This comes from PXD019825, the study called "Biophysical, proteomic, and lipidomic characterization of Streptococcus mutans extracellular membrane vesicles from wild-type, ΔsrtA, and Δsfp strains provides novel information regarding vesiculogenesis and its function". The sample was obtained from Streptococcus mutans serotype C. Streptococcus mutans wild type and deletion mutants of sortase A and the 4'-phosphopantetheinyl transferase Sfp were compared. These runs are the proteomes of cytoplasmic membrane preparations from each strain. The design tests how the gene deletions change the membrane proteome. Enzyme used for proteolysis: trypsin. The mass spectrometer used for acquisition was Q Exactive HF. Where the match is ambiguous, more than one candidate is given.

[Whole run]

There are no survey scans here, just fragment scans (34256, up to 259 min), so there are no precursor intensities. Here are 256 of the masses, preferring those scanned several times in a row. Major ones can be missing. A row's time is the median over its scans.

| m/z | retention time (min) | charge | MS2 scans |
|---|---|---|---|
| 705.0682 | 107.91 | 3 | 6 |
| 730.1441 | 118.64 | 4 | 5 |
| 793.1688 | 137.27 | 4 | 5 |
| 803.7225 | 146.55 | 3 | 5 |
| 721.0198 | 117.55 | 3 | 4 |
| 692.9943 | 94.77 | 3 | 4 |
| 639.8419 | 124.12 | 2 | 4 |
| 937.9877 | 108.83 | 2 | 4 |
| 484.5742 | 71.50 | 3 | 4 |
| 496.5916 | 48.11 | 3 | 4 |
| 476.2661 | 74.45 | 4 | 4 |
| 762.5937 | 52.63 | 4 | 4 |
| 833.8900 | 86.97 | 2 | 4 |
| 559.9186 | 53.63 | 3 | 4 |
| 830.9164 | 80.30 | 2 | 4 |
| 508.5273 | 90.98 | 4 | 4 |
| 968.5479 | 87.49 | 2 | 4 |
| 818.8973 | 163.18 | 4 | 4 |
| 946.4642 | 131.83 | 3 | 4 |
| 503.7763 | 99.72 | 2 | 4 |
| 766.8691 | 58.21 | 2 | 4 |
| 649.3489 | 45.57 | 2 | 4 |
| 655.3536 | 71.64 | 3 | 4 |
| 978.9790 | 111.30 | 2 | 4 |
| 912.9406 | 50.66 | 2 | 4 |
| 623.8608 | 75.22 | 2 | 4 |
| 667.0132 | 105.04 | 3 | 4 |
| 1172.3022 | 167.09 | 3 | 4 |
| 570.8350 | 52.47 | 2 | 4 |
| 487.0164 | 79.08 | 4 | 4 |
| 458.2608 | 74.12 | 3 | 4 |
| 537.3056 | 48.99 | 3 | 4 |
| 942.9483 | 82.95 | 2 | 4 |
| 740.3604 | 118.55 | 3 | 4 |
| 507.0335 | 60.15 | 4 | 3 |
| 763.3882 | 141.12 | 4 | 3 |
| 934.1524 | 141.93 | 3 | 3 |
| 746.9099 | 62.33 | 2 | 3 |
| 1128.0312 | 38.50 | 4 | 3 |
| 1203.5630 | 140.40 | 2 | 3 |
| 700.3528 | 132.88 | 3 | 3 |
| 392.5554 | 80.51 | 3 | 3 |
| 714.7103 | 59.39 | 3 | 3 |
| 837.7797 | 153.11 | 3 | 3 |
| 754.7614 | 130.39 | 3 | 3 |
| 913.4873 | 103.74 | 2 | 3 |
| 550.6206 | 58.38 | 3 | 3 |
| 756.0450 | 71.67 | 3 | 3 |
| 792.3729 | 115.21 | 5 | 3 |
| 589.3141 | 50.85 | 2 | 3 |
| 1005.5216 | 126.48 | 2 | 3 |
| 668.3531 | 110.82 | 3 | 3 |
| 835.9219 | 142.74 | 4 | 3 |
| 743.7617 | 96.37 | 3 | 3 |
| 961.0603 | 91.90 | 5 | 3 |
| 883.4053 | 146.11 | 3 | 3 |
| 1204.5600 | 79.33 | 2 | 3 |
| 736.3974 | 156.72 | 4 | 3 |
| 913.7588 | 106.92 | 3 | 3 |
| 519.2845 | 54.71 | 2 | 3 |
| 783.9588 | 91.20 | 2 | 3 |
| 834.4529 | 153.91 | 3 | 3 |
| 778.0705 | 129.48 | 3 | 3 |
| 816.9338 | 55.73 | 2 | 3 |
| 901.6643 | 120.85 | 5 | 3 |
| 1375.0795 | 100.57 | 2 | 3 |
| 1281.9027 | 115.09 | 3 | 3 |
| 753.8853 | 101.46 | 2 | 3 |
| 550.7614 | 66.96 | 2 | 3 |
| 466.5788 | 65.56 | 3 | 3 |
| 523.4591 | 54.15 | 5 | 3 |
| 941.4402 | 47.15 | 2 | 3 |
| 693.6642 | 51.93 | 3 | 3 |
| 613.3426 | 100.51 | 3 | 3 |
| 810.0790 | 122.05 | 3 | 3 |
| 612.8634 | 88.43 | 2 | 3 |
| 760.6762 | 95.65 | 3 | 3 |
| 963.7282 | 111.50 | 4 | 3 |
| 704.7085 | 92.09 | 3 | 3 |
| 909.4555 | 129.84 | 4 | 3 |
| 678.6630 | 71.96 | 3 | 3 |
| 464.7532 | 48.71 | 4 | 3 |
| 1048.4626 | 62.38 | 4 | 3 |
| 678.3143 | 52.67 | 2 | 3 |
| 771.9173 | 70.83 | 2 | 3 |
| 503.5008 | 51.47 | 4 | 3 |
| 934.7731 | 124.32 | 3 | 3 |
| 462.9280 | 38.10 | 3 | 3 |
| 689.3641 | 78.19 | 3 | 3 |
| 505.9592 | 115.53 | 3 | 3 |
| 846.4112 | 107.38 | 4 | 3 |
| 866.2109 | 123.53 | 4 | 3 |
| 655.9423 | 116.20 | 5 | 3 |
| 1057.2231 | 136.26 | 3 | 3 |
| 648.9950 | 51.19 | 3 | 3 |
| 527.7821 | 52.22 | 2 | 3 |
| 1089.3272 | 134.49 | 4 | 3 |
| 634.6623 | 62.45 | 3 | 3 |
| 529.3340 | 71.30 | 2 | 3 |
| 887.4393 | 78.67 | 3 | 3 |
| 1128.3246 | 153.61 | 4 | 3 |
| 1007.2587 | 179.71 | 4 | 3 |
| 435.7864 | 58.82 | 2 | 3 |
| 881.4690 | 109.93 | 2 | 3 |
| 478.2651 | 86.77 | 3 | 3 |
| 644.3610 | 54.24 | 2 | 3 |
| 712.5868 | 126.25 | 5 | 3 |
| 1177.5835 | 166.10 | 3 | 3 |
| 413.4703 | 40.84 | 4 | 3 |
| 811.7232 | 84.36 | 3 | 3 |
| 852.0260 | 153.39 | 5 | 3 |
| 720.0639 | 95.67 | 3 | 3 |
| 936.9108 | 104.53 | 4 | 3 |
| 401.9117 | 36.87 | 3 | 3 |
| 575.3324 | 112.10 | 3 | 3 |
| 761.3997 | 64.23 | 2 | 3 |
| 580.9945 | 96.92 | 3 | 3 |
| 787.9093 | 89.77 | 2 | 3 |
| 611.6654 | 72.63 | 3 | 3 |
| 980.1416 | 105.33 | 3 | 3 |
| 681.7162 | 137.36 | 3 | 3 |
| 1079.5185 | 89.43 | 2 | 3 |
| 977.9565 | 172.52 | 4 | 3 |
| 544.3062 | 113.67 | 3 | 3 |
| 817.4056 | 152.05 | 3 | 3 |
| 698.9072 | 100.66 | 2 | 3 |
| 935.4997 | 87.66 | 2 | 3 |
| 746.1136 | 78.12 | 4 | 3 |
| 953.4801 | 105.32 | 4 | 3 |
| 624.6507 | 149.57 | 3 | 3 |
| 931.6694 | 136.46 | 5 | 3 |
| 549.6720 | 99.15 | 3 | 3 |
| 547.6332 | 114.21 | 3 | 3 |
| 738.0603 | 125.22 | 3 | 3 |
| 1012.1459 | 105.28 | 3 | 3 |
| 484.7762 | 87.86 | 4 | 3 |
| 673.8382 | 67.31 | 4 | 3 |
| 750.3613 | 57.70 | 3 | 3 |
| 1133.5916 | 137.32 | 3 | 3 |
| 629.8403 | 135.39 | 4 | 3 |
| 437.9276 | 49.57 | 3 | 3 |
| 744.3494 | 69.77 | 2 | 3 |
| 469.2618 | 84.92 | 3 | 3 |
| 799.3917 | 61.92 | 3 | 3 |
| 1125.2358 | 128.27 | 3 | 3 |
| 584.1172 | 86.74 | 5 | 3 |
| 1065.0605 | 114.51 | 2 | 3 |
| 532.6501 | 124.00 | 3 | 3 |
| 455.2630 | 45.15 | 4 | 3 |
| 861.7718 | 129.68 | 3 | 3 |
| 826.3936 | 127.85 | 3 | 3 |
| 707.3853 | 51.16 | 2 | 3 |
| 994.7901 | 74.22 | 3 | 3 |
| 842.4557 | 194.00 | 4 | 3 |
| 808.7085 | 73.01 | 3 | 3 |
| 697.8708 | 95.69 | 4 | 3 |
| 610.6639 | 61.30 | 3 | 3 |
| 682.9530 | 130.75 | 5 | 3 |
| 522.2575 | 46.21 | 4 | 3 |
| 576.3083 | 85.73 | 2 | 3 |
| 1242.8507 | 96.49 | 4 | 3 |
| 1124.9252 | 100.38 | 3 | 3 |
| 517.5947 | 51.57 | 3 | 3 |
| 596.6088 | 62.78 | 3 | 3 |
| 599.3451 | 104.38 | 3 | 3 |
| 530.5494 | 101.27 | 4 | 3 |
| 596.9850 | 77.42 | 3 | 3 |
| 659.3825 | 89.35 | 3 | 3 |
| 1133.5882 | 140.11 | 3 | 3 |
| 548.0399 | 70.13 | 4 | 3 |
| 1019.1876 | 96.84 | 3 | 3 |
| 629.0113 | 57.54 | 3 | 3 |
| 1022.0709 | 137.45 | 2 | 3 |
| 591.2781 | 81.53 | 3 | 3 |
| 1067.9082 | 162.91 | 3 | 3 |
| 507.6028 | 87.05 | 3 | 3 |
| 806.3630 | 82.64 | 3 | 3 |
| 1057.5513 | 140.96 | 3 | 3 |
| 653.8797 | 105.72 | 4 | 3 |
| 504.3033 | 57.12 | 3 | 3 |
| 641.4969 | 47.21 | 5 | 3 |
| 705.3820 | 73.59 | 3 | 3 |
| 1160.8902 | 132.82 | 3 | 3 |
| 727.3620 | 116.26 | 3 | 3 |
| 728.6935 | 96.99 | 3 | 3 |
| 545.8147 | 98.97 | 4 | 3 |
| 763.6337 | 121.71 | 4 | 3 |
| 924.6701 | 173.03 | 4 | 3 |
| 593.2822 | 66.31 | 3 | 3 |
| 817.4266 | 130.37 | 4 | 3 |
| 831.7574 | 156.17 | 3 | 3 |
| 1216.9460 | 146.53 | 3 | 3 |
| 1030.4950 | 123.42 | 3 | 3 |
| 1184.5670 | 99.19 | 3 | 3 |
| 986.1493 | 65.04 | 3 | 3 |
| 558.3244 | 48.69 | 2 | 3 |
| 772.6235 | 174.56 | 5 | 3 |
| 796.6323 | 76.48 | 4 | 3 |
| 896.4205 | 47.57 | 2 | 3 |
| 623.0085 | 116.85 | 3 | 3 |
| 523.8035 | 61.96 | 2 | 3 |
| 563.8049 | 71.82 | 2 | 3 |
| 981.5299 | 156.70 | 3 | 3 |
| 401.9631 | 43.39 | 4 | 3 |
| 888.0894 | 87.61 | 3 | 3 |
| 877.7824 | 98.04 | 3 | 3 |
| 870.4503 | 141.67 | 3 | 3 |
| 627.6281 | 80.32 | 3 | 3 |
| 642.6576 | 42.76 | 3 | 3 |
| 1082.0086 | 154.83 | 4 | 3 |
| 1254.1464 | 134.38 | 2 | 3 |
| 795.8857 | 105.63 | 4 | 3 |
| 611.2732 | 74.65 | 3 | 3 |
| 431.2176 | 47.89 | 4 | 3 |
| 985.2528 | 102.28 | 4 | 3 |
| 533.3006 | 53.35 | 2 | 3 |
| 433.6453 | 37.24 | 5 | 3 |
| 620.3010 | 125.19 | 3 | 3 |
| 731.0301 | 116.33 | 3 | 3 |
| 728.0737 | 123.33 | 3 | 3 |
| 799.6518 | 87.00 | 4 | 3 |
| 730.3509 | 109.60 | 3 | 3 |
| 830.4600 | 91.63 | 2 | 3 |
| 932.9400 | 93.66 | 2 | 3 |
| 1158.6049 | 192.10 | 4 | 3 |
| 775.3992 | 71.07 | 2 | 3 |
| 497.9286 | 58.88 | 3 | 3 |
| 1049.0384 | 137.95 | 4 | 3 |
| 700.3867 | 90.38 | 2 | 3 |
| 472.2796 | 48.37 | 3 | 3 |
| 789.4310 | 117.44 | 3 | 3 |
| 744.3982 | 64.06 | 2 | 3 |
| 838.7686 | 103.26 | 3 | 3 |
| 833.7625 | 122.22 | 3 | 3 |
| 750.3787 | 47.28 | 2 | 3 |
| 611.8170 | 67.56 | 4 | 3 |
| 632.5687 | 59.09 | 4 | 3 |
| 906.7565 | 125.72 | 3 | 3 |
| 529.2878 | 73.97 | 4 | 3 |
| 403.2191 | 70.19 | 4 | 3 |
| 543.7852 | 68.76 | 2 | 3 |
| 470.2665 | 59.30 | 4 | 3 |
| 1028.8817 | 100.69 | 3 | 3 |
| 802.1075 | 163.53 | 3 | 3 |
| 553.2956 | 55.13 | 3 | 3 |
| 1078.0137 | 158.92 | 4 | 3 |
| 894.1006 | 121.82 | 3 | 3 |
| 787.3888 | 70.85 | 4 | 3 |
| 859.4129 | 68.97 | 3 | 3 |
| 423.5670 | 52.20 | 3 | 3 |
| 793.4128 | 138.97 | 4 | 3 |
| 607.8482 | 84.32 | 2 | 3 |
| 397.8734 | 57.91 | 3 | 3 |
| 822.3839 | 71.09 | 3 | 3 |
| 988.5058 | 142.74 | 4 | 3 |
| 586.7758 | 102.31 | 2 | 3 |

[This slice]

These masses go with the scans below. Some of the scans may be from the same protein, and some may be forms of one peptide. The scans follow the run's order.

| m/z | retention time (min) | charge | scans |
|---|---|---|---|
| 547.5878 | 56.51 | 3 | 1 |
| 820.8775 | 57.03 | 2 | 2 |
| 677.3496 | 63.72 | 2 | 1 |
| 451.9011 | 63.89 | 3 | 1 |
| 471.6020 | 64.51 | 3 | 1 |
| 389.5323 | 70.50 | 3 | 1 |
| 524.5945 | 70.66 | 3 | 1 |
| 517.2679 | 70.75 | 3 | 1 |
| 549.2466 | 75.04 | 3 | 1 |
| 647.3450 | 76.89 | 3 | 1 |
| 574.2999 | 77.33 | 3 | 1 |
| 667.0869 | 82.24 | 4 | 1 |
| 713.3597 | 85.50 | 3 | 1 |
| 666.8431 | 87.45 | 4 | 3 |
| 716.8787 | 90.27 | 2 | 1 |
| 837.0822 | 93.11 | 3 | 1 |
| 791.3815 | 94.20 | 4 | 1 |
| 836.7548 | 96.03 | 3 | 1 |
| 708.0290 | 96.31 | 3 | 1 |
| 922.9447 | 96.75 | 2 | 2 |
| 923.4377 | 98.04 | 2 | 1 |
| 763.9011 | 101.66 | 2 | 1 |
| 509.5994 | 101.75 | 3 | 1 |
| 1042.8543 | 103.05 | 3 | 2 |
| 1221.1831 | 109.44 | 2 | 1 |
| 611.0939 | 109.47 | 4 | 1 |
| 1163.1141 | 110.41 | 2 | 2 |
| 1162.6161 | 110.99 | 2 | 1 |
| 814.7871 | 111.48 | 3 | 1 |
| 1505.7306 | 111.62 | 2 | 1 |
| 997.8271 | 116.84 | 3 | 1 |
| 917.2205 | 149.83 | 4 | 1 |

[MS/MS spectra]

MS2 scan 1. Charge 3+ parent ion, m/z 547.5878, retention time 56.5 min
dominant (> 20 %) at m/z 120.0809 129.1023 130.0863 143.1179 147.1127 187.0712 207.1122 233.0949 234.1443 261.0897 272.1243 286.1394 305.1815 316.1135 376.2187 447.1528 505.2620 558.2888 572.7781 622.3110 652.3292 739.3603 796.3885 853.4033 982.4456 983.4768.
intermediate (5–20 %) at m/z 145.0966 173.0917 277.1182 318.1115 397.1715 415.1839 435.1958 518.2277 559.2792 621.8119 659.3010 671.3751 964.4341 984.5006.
Assignment: MEGEVLEGGSFEAASK, secure
Protein: NADP-dependent glyceraldehyde-3-phosphate dehydrogenase (gapN, Q59931)
Fragment assignments:
F immonium: 120.0809
y(1)-H2O: 129.1023
y(1)-NH3: 130.0863
y(1): 147.1127
int. EG: 187.0712
a(2): 233.0949
y(2): 234.1443
b(2): 261.0897
int. EAA: 272.1243
int. FE: 277.1182
int. GEV: 286.1394
y(3): 305.1815
int. EGE: 316.1135
b(3): 318.1115
y(4): 376.2187
int. EGEV: 415.1839
b(4): 447.1528
y(5): 505.2620
y(6): 652.3292
b(6): 659.3010
y(7): 739.3603
y(8): 796.3885
y(9): 853.4033
y(10)-H2O: 964.4341
y(10): 982.4456

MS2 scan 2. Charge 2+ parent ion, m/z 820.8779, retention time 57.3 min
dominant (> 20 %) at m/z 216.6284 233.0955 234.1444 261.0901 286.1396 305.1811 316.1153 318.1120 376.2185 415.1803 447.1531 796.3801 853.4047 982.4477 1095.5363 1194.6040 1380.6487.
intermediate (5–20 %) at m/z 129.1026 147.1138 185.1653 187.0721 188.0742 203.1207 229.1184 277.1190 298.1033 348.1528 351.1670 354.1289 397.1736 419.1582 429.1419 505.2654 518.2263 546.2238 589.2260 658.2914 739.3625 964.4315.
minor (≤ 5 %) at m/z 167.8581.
The same neutral mass as scan 1, in a different charge state. Shared peaks include scan 1's y(2), y(3), y(4), y(5), y(7), y(8), y(9) and y(10).
Assignment: MEGEVLEGGSFEAASK, secure
Protein: NADP-dependent glyceraldehyde-3-phosphate dehydrogenase (gapN, Q59931)
Fragment assignments:
y(1)-H2O: 129.1026
y(1): 147.1138
int. EG: 187.0721
int. EV: 229.1184
a(2): 233.0955
y(2): 234.1444
b(2): 261.0901
int. FE: 277.1190
int. GEV: 286.1396
int. EGE-H2O: 298.1033
y(3): 305.1811
int. EGE: 316.1153
b(3): 318.1120
int. FEA: 348.1528
y(4): 376.2185
int. EGEV: 415.1803
a(4): 419.1582
b(4)-H2O: 429.1419
b(4): 447.1531
y(5): 505.2654
a(5): 518.2263
b(5): 546.2238
y(7): 739.3625
y(8): 796.3801
y(9): 853.4047
y(10)-H2O: 964.4315
y(10): 982.4477
y(11): 1095.5363
y(12): 1194.6040
y(14): 1380.6487

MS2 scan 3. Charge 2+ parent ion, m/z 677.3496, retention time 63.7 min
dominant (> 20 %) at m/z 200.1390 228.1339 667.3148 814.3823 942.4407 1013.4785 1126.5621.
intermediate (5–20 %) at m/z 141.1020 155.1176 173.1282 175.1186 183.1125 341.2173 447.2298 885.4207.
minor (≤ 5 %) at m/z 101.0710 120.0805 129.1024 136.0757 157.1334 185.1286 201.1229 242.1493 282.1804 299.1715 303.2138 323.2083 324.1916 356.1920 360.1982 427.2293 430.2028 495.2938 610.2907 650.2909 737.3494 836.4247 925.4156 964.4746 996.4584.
Assignment: NIIAGAFGYSGQR, secure
Protein: NADP-dependent glyceraldehyde-3-phosphate dehydrogenase (gapN, Q59931)
Fragment assignments:
Q immonium: 101.0710
F immonium: 120.0805
Y immonium: 136.0757
int. IA-CO: 157.1334
y(1): 175.1186
int. IA: 185.1286
a(2): 200.1390
b(2): 228.1339
int. IAG: 242.1493
b(3)-H2O: 323.2083
b(3)-NH3: 324.1916
b(3): 341.2173
y(3): 360.1982
y(4)-NH3: 430.2028
y(4): 447.2298
y(5): 610.2907
y(6)-NH3: 650.2909
y(6): 667.3148
y(7): 814.3823
y(8): 885.4207
y(9)-NH3: 925.4156
y(9): 942.4407
y(10)-NH3: 996.4584
y(10): 1013.4785
y(11): 1126.5621

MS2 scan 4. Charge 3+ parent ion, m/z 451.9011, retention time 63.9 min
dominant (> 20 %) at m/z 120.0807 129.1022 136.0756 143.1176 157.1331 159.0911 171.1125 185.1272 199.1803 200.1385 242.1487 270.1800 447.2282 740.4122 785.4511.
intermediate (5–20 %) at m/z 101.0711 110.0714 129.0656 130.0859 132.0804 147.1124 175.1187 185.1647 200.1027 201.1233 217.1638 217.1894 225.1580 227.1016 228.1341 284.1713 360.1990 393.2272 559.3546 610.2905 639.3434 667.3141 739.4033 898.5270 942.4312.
The same neutral mass as scan 3, at another charge and at about the same time. Shared peaks include scan 3's b(2), y(1), y(3), y(4), y(5), y(6) and y(9).
Assignment: NIIAGAFGYSGQR, secure
Protein: NADP-dependent glyceraldehyde-3-phosphate dehydrogenase (gapN, Q59931)
Fragment assignments:
Q immonium: 101.0711
F immonium: 120.0807
Y immonium: 136.0756
y(1): 175.1187
int. AGA: 200.1027
a(2): 200.1385
b(2): 228.1341
int. IAG: 242.1487
y(3): 360.1990
y(4): 447.2282
y(5): 610.2905
y(6): 667.3141
y(9): 942.4312

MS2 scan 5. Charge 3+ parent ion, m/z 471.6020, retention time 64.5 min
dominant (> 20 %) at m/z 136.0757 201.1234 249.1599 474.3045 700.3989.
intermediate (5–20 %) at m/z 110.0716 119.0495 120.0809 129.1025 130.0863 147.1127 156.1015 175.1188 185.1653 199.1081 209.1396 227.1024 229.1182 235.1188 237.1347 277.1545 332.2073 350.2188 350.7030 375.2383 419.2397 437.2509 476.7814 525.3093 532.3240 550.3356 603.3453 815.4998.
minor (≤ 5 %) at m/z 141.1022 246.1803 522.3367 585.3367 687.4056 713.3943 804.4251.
Assignment: HVLSIYPEVSIR, secure
Protein: Probable tRNA sulfurtransferase (thiI, Q8DUR1)
Fragment assignments:
H immonium: 110.0716
Y immonium: 136.0757
y(1): 175.1188
int. PE-CO: 199.1081
int. LS: 201.1234
a(2): 209.1396
int. PE: 227.1024
int. EV: 229.1182
b(2): 237.1347
int. IY-CO: 249.1599
int. IY: 277.1545
b(3)-H2O: 332.2073
b(3): 350.2188
y(6)^2: 350.7030
y(3): 375.2383
b(4)-H2O: 419.2397
b(4): 437.2509
y(4): 474.3045
a(5): 522.3367
b(5)-H2O: 532.3240
b(5): 550.3356
y(5)-H2O: 585.3367
y(5): 603.3453
y(6): 700.3989
b(6): 713.3943

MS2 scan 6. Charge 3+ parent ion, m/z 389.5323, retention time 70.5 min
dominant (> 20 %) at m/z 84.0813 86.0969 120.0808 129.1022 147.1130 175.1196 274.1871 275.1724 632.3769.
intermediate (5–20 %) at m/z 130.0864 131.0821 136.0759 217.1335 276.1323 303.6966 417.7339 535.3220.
Assignment: GTDNFPFLGAK, probable
Protein: NADP-dependent glyceraldehyde-3-phosphate dehydrogenase (gapN, Q59931)
Fragment assignments:
K-NH3 immonium: 84.0813
L/I immonium: 86.0969
F immonium: 120.0808
y(1)-H2O: 129.1022
y(1)-NH3: 130.0864
a(2): 131.0821
y(1): 147.1130
y(3): 275.1724
y(5): 535.3220
y(6): 632.3769

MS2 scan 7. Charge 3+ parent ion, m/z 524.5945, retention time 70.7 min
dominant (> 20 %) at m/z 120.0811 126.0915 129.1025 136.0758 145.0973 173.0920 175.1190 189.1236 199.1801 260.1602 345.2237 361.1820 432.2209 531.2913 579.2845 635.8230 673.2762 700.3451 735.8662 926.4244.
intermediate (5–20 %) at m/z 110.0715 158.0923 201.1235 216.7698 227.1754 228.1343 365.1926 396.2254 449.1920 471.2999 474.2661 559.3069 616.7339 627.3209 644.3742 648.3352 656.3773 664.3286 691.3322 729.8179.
Assignment: no peptide assigned

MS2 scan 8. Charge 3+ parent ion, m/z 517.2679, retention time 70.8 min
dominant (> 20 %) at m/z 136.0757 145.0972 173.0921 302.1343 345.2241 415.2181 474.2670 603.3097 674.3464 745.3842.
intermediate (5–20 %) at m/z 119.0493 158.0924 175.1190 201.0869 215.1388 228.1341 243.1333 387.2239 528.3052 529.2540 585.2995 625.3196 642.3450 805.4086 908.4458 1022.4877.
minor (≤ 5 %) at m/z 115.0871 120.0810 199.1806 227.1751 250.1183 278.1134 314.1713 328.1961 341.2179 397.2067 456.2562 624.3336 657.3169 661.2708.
Assignment: TAEIINYAAEEGLR, secure
Protein: NADP-dependent glyceraldehyde-3-phosphate dehydrogenase (gapN, Q59931)
Fragment assignments:
Y immonium: 136.0757
a(2): 145.0972
y(1)-NH3: 158.0924
b(2): 173.0921
y(1): 175.1190
int. II-CO: 199.1806
int. AE: 201.0869
int. EI-CO: 215.1388
int. II: 227.1751
int. IN: 228.1341
int. EI: 243.1333
int. NY-CO: 250.1183
int. NY: 278.1134
b(3): 302.1343
int. AEI: 314.1713
y(3)-NH3: 328.1961
int. IIN: 341.2179
y(3): 345.2241
a(4): 387.2239
b(4)-H2O: 397.2067
b(4): 415.2181
y(4)-H2O: 456.2562
y(4): 474.2670
b(5): 528.3052
y(5)-H2O: 585.2995
y(5): 603.3097
b(6)-H2O: 624.3336
b(6)-NH3: 625.3196
b(6): 642.3450
y(6)-NH3: 657.3169
y(6): 674.3464
y(7): 745.3842
b(7): 805.4086
y(8): 908.4458
y(9): 1022.4877

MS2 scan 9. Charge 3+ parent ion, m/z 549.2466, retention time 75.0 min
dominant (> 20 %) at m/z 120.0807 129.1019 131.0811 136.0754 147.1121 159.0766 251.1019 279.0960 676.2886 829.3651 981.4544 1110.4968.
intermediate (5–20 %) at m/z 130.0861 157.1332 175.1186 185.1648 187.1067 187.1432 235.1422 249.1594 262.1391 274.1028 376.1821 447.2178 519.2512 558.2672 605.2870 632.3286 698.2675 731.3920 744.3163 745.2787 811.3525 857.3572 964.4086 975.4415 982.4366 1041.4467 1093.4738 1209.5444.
Assignment: SADYVEGLINDANDK + a sodium ion in place of a proton (+21.982 Da) (site open), probable
Protein: NADP-dependent glyceraldehyde-3-phosphate dehydrogenase (gapN, Q59931)
Fragment assignments:
y(1)-H2O: 129.1019
y(1)-NH3: 130.0861
a(2): 131.0811
Y immonium: 136.0754
y(1): 147.1121
b(2): 159.0766
int. DY-CO: 251.1019
y(2): 262.1391
b(3): 274.1028
int. DY: 279.0960
y(3): 376.1821
y(4): 447.2178
y(11)^2: 605.2870
y(6): 698.2675
y(7): 811.3525
y(9): 981.4544
y(10)-NH3: 1093.4738
y(10): 1110.4968

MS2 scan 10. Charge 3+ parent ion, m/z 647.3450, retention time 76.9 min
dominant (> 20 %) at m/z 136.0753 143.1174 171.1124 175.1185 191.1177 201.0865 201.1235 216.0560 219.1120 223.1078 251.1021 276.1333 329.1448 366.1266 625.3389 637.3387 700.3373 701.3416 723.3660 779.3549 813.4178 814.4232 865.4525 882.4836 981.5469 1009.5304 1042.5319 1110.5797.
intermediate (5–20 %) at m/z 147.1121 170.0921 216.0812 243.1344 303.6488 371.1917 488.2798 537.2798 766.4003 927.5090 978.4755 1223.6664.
Assignment: AFGIAEQLEVGTVHINNK, secure
Protein: NADP-dependent glyceraldehyde-3-phosphate dehydrogenase (gapN, Q59931)
Fragment assignments:
y(1): 147.1121
a(2): 191.1177
b(2): 219.1120
b(3): 276.1333
int. AEQ: 329.1448
int. EQL: 371.1917
y(4): 488.2798
y(5): 625.3389
b(8)-NH3: 813.4178
y(8)-NH3: 865.4525
y(8): 882.4836
y(9): 981.5469
y(10): 1110.5797
y(11): 1223.6664

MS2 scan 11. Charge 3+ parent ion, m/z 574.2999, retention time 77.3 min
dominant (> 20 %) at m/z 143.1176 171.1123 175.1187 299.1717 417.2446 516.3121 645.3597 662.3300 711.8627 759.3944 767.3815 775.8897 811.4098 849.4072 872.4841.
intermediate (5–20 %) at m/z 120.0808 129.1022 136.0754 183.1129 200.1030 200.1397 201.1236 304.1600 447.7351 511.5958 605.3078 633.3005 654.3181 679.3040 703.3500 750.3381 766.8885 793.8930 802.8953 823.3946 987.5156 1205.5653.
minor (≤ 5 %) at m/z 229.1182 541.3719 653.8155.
Assignment: KKSEEMTELEQLQK, uncertain
Protein: Transposase (SMU_1379, Q8CMD5), if the peptide is right
Fragment assignments:
b(2)^2: 129.1022
y(4): 516.3121
y(5): 645.3597
b(10): 1205.5653

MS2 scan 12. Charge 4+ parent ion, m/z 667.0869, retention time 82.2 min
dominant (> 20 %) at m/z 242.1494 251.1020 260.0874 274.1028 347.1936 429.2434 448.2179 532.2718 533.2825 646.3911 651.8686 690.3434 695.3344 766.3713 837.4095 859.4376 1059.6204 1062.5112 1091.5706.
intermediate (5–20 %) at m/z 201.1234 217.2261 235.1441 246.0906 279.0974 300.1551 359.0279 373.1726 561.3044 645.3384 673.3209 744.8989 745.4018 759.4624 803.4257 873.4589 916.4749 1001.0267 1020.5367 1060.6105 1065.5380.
Assignment: SADYVEGLINDAN(deam)DKGATALTEIKR, favoured; alternatively SADYVEGLIN(deam)DANDKGATALTEIKR, outside chance
Localization is not certain.
Protein: a variant or close relative of NADP-dependent glyceraldehyde-3-phosphate dehydrogenase (gapN, Q59931)
Fragment assignments, taking the likeliest candidate:
b(3): 274.1028
int. EGL: 300.1551
y(5): 646.3911
y(12)^2: 651.8686
y(14)^2: 744.8989
y(14)^2+i: 745.4018
y(6): 759.4624
y(16)^2: 859.4376
y(19)^2: 1001.0267
y(10): 1059.6204
b(10): 1062.5112
y(20)^2: 1065.5380

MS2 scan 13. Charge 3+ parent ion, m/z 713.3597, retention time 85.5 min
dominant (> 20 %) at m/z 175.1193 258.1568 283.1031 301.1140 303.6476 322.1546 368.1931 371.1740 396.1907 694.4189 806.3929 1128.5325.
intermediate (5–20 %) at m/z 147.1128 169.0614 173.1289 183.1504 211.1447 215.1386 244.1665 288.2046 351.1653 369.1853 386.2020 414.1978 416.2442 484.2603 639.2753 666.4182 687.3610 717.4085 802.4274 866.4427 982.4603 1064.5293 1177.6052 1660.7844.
Assignment: EGNLIC(cam)PILFDKVTTDM(ox)R, probable
Protein: NADP-dependent glyceraldehyde-3-phosphate dehydrogenase (gapN, Q59931)
Fragment assignments:
b(2)-H2O: 169.0614
y(1): 175.1193
int. PI-CO: 183.1504
int. PI: 211.1447
y(2)-CH4SO: 258.1568
b(3)-H2O: 283.1031
b(3): 301.1140
y(2): 322.1546
int. IC(cam)P: 371.1740
a(4): 386.2020
b(4)-H2O: 396.1907
b(4): 414.1978
int. LIC(cam)P: 484.2603
y(5): 639.2753
y(13)^2: 806.3929
y(7): 866.4427
y(9)-CH4SO: 1064.5293
y(9): 1128.5325

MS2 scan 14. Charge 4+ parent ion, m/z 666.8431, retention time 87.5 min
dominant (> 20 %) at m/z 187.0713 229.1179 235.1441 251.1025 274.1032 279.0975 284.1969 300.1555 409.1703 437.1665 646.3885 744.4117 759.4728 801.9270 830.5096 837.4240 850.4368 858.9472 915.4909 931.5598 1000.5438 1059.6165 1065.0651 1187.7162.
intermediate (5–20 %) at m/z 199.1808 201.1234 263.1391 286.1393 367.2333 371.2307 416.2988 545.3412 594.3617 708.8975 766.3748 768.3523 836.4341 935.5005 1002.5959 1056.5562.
Assignment: SADYVEGLINDANDKGATALTEIKR, secure
Protein: a variant or close relative of NADP-dependent glyceraldehyde-3-phosphate dehydrogenase (gapN, Q59931)
Fragment assignments:
int. AD: 187.0713
int. VE-CO: 201.1234
int. VE: 229.1179
int. YV-CO: 235.1441
int. DY-CO: 251.1025
int. YV: 263.1391
b(3): 274.1032
int. DY: 279.0975
int. GLI: 284.1969
int. VEG: 286.1393
int. EGL: 300.1555
y(6)-H2O^2: 371.2307
a(4): 409.1703
y(3): 416.2988
b(4): 437.1665
y(4): 545.3412
y(11)^2: 594.3617
y(5): 646.3885
y(13)^2: 708.8975
y(14)^2: 744.4117
y(6): 759.4728
y(15)^2: 801.9270
y(7): 830.5096
y(16)-NH3^2: 850.4368
y(16)^2: 858.9472
y(17)^2: 915.4909
y(8): 931.5598
y(19)^2: 1000.5438
y(9): 1002.5959
y(20)-NH3^2: 1056.5562
y(10): 1059.6165
y(20)^2: 1065.0651
y(11): 1187.7162

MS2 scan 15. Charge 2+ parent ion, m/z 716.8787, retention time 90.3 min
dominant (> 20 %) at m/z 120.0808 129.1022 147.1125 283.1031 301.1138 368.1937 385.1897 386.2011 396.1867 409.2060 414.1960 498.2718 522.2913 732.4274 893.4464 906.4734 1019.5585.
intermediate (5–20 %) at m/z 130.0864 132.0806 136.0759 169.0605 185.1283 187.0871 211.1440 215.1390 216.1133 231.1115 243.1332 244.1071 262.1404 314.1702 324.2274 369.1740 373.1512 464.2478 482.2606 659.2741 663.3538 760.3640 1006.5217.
Assignment: EGNLIC(pam)PILFDK, probable
Protein: NADP-dependent glyceraldehyde-3-phosphate dehydrogenase (gapN, Q59931)
Fragment assignments:
F immonium: 120.0808
y(1)-H2O: 129.1022
y(1)-NH3: 130.0864
y(1): 147.1125
b(2)-H2O: 169.0605
int. PI: 211.1440
y(2): 262.1404
b(3)-H2O: 283.1031
b(3): 301.1138
int. PIL: 324.2274
int. IC(pam)P: 385.1897
a(4): 386.2011
b(4)-H2O: 396.1867
y(3): 409.2060
b(4): 414.1960
int. LIC(pam)P: 498.2718
y(4): 522.2913
y(6): 732.4274
b(8)-H2O: 893.4464
y(7): 906.4734
y(8): 1019.5585

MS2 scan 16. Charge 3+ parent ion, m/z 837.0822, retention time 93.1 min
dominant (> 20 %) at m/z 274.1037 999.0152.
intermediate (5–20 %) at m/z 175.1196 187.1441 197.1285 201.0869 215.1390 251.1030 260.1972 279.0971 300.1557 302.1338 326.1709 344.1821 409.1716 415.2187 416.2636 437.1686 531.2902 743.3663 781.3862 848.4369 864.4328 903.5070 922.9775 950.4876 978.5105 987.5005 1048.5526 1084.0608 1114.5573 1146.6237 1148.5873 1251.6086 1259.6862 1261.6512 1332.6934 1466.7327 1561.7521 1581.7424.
Compared with scan 14, the neutral mass is about 155.12 Da lighter. Shared peaks include scan 14's b(3) and b(4). Moved by the same mass, divided by the ion's charge: that scan's y(16)^2 to 781.3862 (y(15)^2 here), y(19)^2 to 922.9775 (y(18)^2 here), y(20)^2 to 987.5005 (y(19)^2 here).
Assignment: SADYVEGLINDAN(deam)DKGATALTEIK, probable
Protein: a variant or close relative of NADP-dependent glyceraldehyde-3-phosphate dehydrogenase (gapN, Q59931)
Fragment assignments:
y(2): 260.1972
b(3): 274.1037
int. EGL: 300.1557
int. LTE-H2O: 326.1709
int. LTE: 344.1821
a(4): 409.1716
int. ALTE: 415.2187
b(4): 437.1686
y(15)^2: 781.3862
y(9): 903.5070
y(18)^2: 922.9775
y(19)-H2O^2: 978.5105
y(19)^2: 987.5005
y(11): 1146.6237
y(12): 1261.6512
y(13): 1332.6934
y(15): 1561.7521

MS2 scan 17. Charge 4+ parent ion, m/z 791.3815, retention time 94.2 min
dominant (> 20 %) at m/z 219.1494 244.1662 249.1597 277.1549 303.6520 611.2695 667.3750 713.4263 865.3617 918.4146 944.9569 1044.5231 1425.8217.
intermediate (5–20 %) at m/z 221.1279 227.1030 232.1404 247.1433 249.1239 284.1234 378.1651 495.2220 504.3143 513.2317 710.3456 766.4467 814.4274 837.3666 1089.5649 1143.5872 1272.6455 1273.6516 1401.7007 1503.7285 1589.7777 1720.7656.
Assignment: IYEPASGAELGSVPAMSTEEVDYVYASAKK, probable
Protein: NADP-dependent glyceraldehyde-3-phosphate dehydrogenase (gapN, Q59931)
Fragment assignments:
int. EP: 227.1030
a(2): 249.1597
b(2): 277.1549
int. VDY: 378.1651
y(5): 504.3143
int. PASGAE: 513.2317
y(6): 667.3750
y(7): 766.4467
b(9): 918.4146
y(17)^2: 944.9569
y(9): 1044.5231
y(10): 1143.5872
y(11): 1272.6455
y(11)+i: 1273.6516
y(12): 1401.7007
y(14): 1589.7777

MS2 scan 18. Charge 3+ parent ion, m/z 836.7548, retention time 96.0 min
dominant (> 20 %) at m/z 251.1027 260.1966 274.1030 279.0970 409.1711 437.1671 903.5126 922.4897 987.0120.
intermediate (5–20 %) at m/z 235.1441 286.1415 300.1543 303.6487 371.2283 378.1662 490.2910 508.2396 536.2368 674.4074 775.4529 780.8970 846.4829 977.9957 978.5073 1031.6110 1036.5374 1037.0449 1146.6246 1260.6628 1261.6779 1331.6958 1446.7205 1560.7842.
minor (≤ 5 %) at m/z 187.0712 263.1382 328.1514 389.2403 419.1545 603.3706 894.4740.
Relative to scan 16, the neutral mass is about 0.98 Da lighter. Shared peaks include that scan's b(3), b(4), y(2), y(9) and y(11). Shifted by that mass, divided by the ion's charge: scan 16's y(12) to 1260.6628, y(13) to 1331.6958, y(15) to 1560.7842, y(15)^2 to 780.8970, y(18)^2 to 922.4897.
Assignment: SADYVEGLINDANDKGATALTEIK, secure
Protein: a variant or close relative of NADP-dependent glyceraldehyde-3-phosphate dehydrogenase (gapN, Q59931)
Fragment assignments:
int. AD: 187.0712
int. YV-CO: 235.1441
int. DY-CO: 251.1027
y(2): 260.1966
int. YV: 263.1382
b(3): 274.1030
int. DY: 279.0970
int. VEG: 286.1415
int. EGL: 300.1543
y(3)-H2O: 371.2283
int. DYV: 378.1662
y(3): 389.2403
a(4): 409.1711
b(4)-H2O: 419.1545
b(4): 437.1671
y(4): 490.2910
a(5): 508.2396
b(5): 536.2368
y(5): 603.3706
y(6): 674.4074
y(7): 775.4529
y(15)^2: 780.8970
y(8): 846.4829
y(9): 903.5126
y(18)^2: 922.4897
y(19)-H2O^2: 977.9957
y(19)-NH3^2: 978.5073
y(19)^2: 987.0120
y(10): 1031.6110
y(20)^2: 1036.5374
y(20)^2+i: 1037.0449
y(11): 1146.6246
y(12): 1260.6628
y(13): 1331.6958
y(14): 1446.7205
y(15): 1560.7842

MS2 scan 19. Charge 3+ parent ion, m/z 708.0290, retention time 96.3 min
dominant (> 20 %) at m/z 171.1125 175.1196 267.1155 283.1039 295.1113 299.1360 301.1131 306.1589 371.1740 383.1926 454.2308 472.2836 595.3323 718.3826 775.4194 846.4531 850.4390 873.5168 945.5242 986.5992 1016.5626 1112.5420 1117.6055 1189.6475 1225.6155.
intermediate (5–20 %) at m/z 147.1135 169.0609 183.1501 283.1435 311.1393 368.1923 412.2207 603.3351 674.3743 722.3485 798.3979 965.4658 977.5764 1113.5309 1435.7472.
Against scan 13, the neutral mass is about 15.99 Da lighter. Recurring here: that scan's b(3) and y(1). Shifted by that mass, divided by the ion's charge: scan 13's y(2) to 306.1589, y(7) to 850.4390, y(9) to 1112.5420, y(13)^2 to 798.3979.
Assignment: EGNLIC(cam)PILFDKVTTDMR, secure
Protein: NADP-dependent glyceraldehyde-3-phosphate dehydrogenase (gapN, Q59931)
Fragment assignments:
b(2)-H2O: 169.0609
y(1): 175.1196
b(3)-H2O: 283.1039
b(3): 301.1131
y(2): 306.1589
int. IC(cam)P: 371.1740
y(12)^2: 718.3826
y(6): 722.3485
y(13)^2: 798.3979
y(7): 850.4390
y(8): 965.4658
y(9): 1112.5420
y(10): 1225.6155
y(12): 1435.7472
Apparently also in the isolation window: GIETAVATAVDELK, charge 2, m/z 708.88; its peaks: y(1) 147.1135, b(2) 171.1125, y(5) 603.3351, y(6) 674.3743, y(7) 775.4194, y(8) 846.4531, y(9) 945.5242, y(10) 1016.5626, y(11) 1117.6055

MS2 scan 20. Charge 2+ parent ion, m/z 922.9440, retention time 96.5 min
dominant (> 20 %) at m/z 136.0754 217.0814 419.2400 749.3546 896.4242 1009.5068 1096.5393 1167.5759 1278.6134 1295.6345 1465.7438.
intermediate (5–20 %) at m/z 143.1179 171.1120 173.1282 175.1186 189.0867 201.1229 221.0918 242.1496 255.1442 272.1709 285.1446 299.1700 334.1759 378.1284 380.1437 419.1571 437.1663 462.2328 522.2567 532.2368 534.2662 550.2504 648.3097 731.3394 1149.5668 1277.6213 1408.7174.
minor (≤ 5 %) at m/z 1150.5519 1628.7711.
Assignment: SEYGLQASIFTNDFPR, secure
Protein: NADP-dependent glyceraldehyde-3-phosphate dehydrogenase (gapN, Q59931)
Fragment assignments:
Y immonium: 136.0754
int. GL-CO: 143.1179
int. GL: 171.1120
int. SI-CO: 173.1282
y(1): 175.1186
a(2): 189.0867
int. SI: 201.1229
b(2): 217.0814
int. YG: 221.0918
int. LQ: 242.1496
y(2)-NH3: 255.1442
y(2): 272.1709
int. GLQ: 299.1700
int. YGL: 334.1759
b(3): 380.1437
b(4)-H2O: 419.1571
y(3): 419.2400
b(4): 437.1663
int. YGLQ: 462.2328
a(5): 522.2567
b(5)-H2O: 532.2368
y(4): 534.2662
b(5): 550.2504
y(5): 648.3097
b(7)-H2O: 731.3394
y(7): 896.4242
y(8): 1009.5068
y(10)-H2O: 1149.5668
y(10)-NH3: 1150.5519
y(10): 1167.5759
y(11)-H2O: 1277.6213
y(11)-NH3: 1278.6134
y(11): 1295.6345
y(12): 1408.7174
y(13): 1465.7438

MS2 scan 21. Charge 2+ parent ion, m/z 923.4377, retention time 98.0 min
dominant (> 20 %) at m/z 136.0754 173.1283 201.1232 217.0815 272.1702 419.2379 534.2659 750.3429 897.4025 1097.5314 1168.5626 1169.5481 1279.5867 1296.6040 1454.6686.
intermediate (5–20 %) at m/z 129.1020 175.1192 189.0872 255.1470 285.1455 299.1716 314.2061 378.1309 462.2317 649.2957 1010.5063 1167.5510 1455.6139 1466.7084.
Relative to scan 20, the neutral mass is about 0.99 Da heavier. Shared peaks include that scan's b(2), y(1), y(2), y(3) and y(4). Moved by the same mass: scan 20's y(5) to 649.2957, y(7) to 897.4025, y(8) to 1010.5063, y(10) to 1168.5626, y(11) to 1296.6040.
Assignment: SEYGLQASIFTN(deam)DFPR, secure
Protein: NADP-dependent glyceraldehyde-3-phosphate dehydrogenase (gapN, Q59931)
Fragment assignments:
Y immonium: 136.0754
int. SI-CO: 173.1283
y(1): 175.1192
a(2): 189.0872
int. SI: 201.1232
b(2): 217.0815
y(2)-NH3: 255.1470
y(2): 272.1702
int. GLQ: 299.1716
int. N(deam)DF: 378.1309
y(3): 419.2379
int. YGLQ: 462.2317
y(4): 534.2659
y(5): 649.2957
y(6): 750.3429
y(7): 897.4025
y(8): 1010.5063
y(9): 1097.5314
y(10): 1168.5626
y(11)-NH3: 1279.5867
y(11): 1296.6040
y(13): 1466.7084

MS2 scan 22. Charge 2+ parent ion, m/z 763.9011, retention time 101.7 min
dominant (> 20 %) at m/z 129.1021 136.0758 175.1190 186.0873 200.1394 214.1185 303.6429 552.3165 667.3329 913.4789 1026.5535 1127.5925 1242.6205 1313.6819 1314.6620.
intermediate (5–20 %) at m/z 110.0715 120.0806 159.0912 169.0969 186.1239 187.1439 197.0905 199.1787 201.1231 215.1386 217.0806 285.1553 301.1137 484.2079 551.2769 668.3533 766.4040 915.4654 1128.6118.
Assignment: VNADTIFVDYLTR, probable
Protein: Phosphoesterase (IGS65_000200, A0AAX1K2M1)
Fragment assignments:
F immonium: 120.0806
Y immonium: 136.0758
y(1): 175.1190
int. NA: 186.0873
a(2): 186.1239
int. TI-CO: 187.1439
b(2)-NH3: 197.0905
b(2): 214.1185
int. TI: 215.1386
int. DT: 217.0806
b(3): 285.1553
int. NAD: 301.1137
b(5)-NH3: 484.2079
y(4): 552.3165
y(5): 667.3329
y(6): 766.4040
y(7): 913.4789
y(8): 1026.5535
y(9): 1127.5925
y(10): 1242.6205
y(11): 1313.6819

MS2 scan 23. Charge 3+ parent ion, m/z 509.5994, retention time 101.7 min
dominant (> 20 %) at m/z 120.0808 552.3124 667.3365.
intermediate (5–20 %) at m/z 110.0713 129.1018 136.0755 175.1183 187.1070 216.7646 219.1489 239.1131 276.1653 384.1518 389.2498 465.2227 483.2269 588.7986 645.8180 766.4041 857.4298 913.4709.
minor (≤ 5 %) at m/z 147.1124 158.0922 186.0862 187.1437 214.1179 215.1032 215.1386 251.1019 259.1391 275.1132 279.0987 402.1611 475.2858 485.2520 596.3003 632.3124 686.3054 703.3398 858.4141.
The same neutral mass as scan 22, in a different charge state and at about the same time. Recurring here: that scan's b(2), y(1), y(4), y(5), y(6) and y(7).
Assignment: VNADTIFVDYLTR, secure
Protein: Phosphoesterase (IGS65_000200, A0AAX1K2M1)
Fragment assignments:
F immonium: 120.0808
Y immonium: 136.0755
y(1)-NH3: 158.0922
y(1): 175.1183
int. NA: 186.0862
int. VD-CO: 187.1070
int. TI-CO: 187.1437
b(2): 214.1179
int. VD: 215.1032
int. TI: 215.1386
int. DY-CO: 251.1019
y(2)-NH3: 259.1391
y(2): 276.1653
int. DY: 279.0987
y(3): 389.2498
int. NADT: 402.1611
y(4): 552.3124
b(6)-H2O: 596.3003
y(5): 667.3365
y(6): 766.4041
y(7): 913.4709

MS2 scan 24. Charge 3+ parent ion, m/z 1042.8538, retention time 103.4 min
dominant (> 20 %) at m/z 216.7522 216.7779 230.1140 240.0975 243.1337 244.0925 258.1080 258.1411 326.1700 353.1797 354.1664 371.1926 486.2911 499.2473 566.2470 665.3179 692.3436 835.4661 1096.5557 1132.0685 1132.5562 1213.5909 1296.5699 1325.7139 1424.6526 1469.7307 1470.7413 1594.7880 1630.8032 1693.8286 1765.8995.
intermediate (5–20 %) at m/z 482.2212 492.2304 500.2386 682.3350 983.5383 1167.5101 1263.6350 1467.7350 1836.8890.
Assignment: unidentified

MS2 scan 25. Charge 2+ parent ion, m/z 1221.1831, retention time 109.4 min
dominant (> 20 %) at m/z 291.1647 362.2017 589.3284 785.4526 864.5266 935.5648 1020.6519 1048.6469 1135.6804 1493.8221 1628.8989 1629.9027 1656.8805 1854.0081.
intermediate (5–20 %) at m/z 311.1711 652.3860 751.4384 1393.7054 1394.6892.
Assignment: REPVGLVLAISPFNYPVNLAGSK, secure
Protein: NADP-dependent glyceraldehyde-3-phosphate dehydrogenase (gapN, Q59931)
Fragment assignments:
y(3): 291.1647
int. PVN: 311.1711
y(4): 362.2017
y(6): 589.3284
b(7): 751.4384
y(8): 785.4526
b(8): 864.5266
b(9): 935.5648
a(10): 1020.6519
b(10): 1048.6469
b(11): 1135.6804
y(13): 1393.7054

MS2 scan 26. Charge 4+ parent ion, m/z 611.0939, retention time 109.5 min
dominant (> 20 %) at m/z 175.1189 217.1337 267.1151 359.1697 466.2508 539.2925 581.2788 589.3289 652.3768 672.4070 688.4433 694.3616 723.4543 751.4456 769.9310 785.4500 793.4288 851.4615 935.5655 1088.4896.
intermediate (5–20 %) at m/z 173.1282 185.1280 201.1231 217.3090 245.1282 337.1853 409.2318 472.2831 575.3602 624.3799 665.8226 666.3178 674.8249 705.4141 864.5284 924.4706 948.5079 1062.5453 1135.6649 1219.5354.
Same neutral mass as scan 25, at another charge and at about the same time. Shared peaks include scan 25's b(7), b(8), b(9), y(6) and y(8).
Assignment: REPVGLVLAISPFNYPVNLAGSK, probable
Protein: NADP-dependent glyceraldehyde-3-phosphate dehydrogenase (gapN, Q59931)
Fragment assignments:
int. IS-CO: 173.1282
int. LA: 185.1280
int. IS: 201.1231
int. PF-CO: 217.1337
int. PF: 245.1282
int. PFN: 359.1697
y(9)-NH3^2: 466.2508
b(5): 539.2925
y(6): 589.3289
a(6): 624.3799
b(6): 652.3768
a(7): 723.4543
b(7): 751.4456
y(8): 785.4500
b(8): 864.5284
b(9): 935.5655
y(9): 948.5079
Apparently also in the isolation window: EGLMTTIHAYTGDQMVLDGPHR, charge 4, m/z 611.29; its peaks: y(1) 175.1189, y(3) 409.2318, y(5) 581.2788, y(6) 694.3616, y(7) 793.4288, y(8) 924.4706

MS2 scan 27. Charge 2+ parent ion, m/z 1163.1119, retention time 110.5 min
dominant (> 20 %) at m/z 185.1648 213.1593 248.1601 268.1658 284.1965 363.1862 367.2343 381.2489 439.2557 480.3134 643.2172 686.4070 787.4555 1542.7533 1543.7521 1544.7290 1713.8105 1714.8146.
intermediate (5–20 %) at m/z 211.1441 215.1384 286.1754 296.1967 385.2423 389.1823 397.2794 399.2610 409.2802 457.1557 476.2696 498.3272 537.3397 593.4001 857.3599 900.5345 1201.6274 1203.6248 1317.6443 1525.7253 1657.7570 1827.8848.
Assignment: VLALTIGN(deam)PEDDADITPLIDTK, uncertain; alternatively VLALTIGNPEDDADITPLIDTK at M+1, outside chance
Deamidation and a 13C precursor both add about 1 Da.
Protein: NADP-dependent glyceraldehyde-3-phosphate dehydrogenase (gapN, Q59931), if the peptide is right
Fragment assignments, taking the likeliest candidate:
a(2): 185.1648
int. PL: 211.1441
b(2): 213.1593
int. LT: 215.1384
y(2): 248.1601
int. ALT-H2O: 268.1658
b(3): 284.1965
int. ALT: 286.1754
y(3): 363.1862
int. LTIG: 385.2423
b(4): 397.2794
int. LALT: 399.2610
int. PLID: 439.2557
int. N(deam)PED: 457.1557
y(4): 476.2696
b(5)-H2O: 480.3134
b(5): 498.3272
b(6)-H2O: 593.4001
int. PEDDAD: 643.2172
y(6): 686.4070
y(7): 787.4555
y(8): 900.5345
y(11): 1201.6274
y(14)-NH3: 1525.7253
y(14): 1542.7533
y(17): 1827.8848

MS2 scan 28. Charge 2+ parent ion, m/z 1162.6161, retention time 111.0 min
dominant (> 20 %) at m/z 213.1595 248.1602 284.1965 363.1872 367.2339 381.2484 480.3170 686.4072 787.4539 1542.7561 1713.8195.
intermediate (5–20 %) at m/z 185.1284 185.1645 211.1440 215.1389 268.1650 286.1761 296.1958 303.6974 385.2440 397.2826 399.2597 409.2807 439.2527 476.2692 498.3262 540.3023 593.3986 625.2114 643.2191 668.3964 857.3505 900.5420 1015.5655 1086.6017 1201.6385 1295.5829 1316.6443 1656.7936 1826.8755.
Assignment: VLALTIGNPEDDADITPLIDTK, secure
Protein: NADP-dependent glyceraldehyde-3-phosphate dehydrogenase (gapN, Q59931)
Fragment assignments:
int. LA: 185.1284
a(2): 185.1645
int. PL: 211.1440
b(2): 213.1595
int. LT: 215.1389
y(2): 248.1602
int. ALT-H2O: 268.1650
b(3): 284.1965
int. ALT: 286.1761
y(3): 363.1872
int. LTIG: 385.2440
b(4): 397.2826
int. LALT: 399.2597
int. PLID: 439.2527
y(4): 476.2692
b(5)-H2O: 480.3170
b(5): 498.3262
int. PLIDT: 540.3023
b(6)-H2O: 593.3986
int. PEDDAD: 643.2191
y(6)-H2O: 668.3964
y(6): 686.4072
y(7): 787.4539
y(8): 900.5420
y(9): 1015.5655
y(10): 1086.6017
y(11): 1201.6385
y(12): 1316.6443
y(14): 1542.7561
y(15): 1656.7936
y(16): 1713.8195

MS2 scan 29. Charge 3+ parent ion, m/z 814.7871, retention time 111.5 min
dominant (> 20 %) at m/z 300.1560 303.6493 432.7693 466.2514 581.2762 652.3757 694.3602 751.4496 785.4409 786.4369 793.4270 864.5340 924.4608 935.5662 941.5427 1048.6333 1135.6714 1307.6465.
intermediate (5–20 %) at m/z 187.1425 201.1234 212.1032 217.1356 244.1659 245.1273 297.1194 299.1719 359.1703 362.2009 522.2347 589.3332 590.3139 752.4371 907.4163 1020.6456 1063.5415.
Compared with scan 25, the neutral mass is about 0.99 Da heavier. Shared peaks include scan 25's b(7), b(8), b(9), b(10), b(11) and y(4). Shifted by that mass: scan 25's y(6) to 590.3139, y(8) to 786.4369.
Assignment: REPVGLVLAISPFNYPVN(deam)LAGSK, favoured; alternatively REPVGLVLAISPFN(deam)YPVNLAGSK, outside chance
Localization is not certain.
Protein: NADP-dependent glyceraldehyde-3-phosphate dehydrogenase (gapN, Q59931)
Fragment assignments, taking the likeliest candidate:
int. IS: 201.1234
int. PF: 245.1273
int. N(deam)LA: 300.1560
int. PFN: 359.1703
y(4): 362.2009
b(8)^2: 432.7693
y(9)-H2O^2: 466.2514
int. PFNY: 522.2347
y(6): 590.3139
b(6): 652.3757
b(7): 751.4496
y(8): 786.4369
b(8): 864.5340
b(9): 935.5662
b(10): 1048.6333
y(10): 1063.5415
b(11): 1135.6714
y(12): 1307.6465

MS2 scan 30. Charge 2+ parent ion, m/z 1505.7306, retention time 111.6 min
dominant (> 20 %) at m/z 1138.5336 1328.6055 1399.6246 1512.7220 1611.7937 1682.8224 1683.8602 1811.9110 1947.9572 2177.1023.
Assignment: GSEIGDYIVEHQAVNFINFTGSTGIGER, uncertain
Protein: NADP-dependent glyceraldehyde-3-phosphate dehydrogenase (gapN, Q59931), if the peptide is right
Fragment assignments:
y(11): 1138.5336
b(12): 1328.6055
b(13): 1399.6246
y(14): 1512.7220
y(15): 1611.7937
y(16): 1682.8224
y(18): 1947.9572

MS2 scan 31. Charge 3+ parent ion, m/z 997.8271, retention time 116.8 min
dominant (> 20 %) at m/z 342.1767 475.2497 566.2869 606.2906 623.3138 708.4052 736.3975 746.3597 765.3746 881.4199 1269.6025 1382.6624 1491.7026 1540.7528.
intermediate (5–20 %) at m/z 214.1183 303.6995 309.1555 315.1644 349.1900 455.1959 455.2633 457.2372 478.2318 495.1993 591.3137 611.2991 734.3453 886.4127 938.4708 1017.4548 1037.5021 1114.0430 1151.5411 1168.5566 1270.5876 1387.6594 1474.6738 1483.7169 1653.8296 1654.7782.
Assignment: VSTYSNLPPNSGLGIPGWNGVFQMPGSSK, probable
Protein: ABC transporter permease (IGS65_006540, A0AAX1K0T4)
Fragment assignments:
int. PPN: 309.1555
int. SNL: 315.1644
y(5)-H2O: 457.2372
y(5): 475.2497
int. PPNSGL: 566.2869
y(6): 606.2906
y(7): 734.3453
y(14)^2: 746.3597
b(7): 765.3746
y(8): 881.4199
y(10): 1037.5021
y(22)^2: 1114.0430
y(11): 1151.5411
b(14): 1387.6594
y(14)-NH3: 1474.6738
b(15)-NH3: 1483.7169
y(14): 1491.7026
Apparently also in the isolation window: VNQIGTLTETFEAIEMAK, charge 2, m/z 998.01; its peaks: b(2) 214.1183, b(3) 342.1767, y(3) 349.1900, y(4) 478.2318, y(5) 591.3137, y(10) 1168.5566, y(11) 1269.6025, y(14) 1540.7528, y(15) 1653.8296

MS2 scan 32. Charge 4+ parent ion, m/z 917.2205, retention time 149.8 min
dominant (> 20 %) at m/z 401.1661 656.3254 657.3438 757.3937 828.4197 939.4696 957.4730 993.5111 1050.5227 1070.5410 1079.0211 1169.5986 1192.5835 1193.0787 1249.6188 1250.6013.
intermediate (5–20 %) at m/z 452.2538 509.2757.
Assignment: unknown

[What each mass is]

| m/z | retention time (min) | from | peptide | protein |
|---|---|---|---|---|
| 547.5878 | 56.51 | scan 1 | MEGEVLEGGSFEAASK | gapN |
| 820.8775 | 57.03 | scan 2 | MEGEVLEGGSFEAASK | gapN |
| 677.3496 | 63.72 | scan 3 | NIIAGAFGYSGQR | gapN |
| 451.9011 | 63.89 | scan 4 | NIIAGAFGYSGQR | gapN |
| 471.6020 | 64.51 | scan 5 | HVLSIYPEVSIR | thiI |
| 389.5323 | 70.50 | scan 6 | GTDNFPFLGAK | gapN |
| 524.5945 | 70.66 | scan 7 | unassigned | - |
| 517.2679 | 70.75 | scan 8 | TAEIINYAAEEGLR | gapN |
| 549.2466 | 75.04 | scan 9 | SADYVEGLINDANDK and a sodium ion in place of a proton (+21.982 Da), position not fixed by the fragments | gapN |
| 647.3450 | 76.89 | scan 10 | AFGIAEQLEVGTVHINNK | gapN |
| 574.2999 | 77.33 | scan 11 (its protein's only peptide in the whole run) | KKSEEMTELEQLQK (uncertain) | Transposase (Q8CMD5), if the peptide is right (rests on one peptide) |
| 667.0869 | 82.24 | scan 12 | SADYVEGLINDAN(deam)DKGATALTEIKR (site uncertain) | a variant or close relative of gapN |
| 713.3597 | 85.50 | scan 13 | EGNLIC(cam)PILFDKVTTDM(ox)R | gapN |
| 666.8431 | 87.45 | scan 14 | SADYVEGLINDANDKGATALTEIKR | a variant or close relative of gapN |
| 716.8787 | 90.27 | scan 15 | EGNLIC(pam)PILFDK | gapN |
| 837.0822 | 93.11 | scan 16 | SADYVEGLINDAN(deam)DKGATALTEIK | a variant or close relative of gapN |
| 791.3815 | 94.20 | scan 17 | IYEPASGAELGSVPAMSTEEVDYVYASAKK | gapN |
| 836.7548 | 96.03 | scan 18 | SADYVEGLINDANDKGATALTEIK | a variant or close relative of gapN |
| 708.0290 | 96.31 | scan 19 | EGNLIC(cam)PILFDKVTTDMR | gapN |
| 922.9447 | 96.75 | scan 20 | SEYGLQASIFTNDFPR | gapN |
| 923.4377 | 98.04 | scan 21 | SEYGLQASIFTN(deam)DFPR | gapN |
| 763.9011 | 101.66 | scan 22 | VNADTIFVDYLTR | Phosphoesterase (A0AAX1K2M1) |
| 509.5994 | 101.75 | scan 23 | VNADTIFVDYLTR | Phosphoesterase (A0AAX1K2M1) |
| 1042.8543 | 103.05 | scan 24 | unassigned | - |
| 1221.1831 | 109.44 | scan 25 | REPVGLVLAISPFNYPVNLAGSK | gapN |
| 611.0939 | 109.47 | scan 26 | REPVGLVLAISPFNYPVNLAGSK | gapN |
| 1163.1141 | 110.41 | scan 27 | VLALTIGN(deam)PEDDADITPLIDTK (uncertain) | gapN, if the peptide is right |
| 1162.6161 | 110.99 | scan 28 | VLALTIGNPEDDADITPLIDTK | gapN |
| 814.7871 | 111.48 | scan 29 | REPVGLVLAISPFNYPVN(deam)LAGSK (site uncertain) | gapN |
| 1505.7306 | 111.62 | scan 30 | GSEIGDYIVEHQAVNFINFTGSTGIGER (uncertain) | gapN, if the peptide is right |
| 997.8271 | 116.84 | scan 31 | VSTYSNLPPNSGLGIPGWNGVFQMPGSSK | ABC transporter permease (A0AAX1K0T4) |
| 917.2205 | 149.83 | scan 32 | unassigned | - |

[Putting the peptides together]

- Scans 1, 2, 3, 4, 6, 8, 9, 10, 12, 13, 14, 15, 16, 17, 18, 19, 20, 21, 25, 26, 28 and 29: 14 peptides of NADP-dependent glyceraldehyde-3-phosphate dehydrogenase (gapN, Q59931) or of its close relatives. Scans 27 and 30 may belong here too.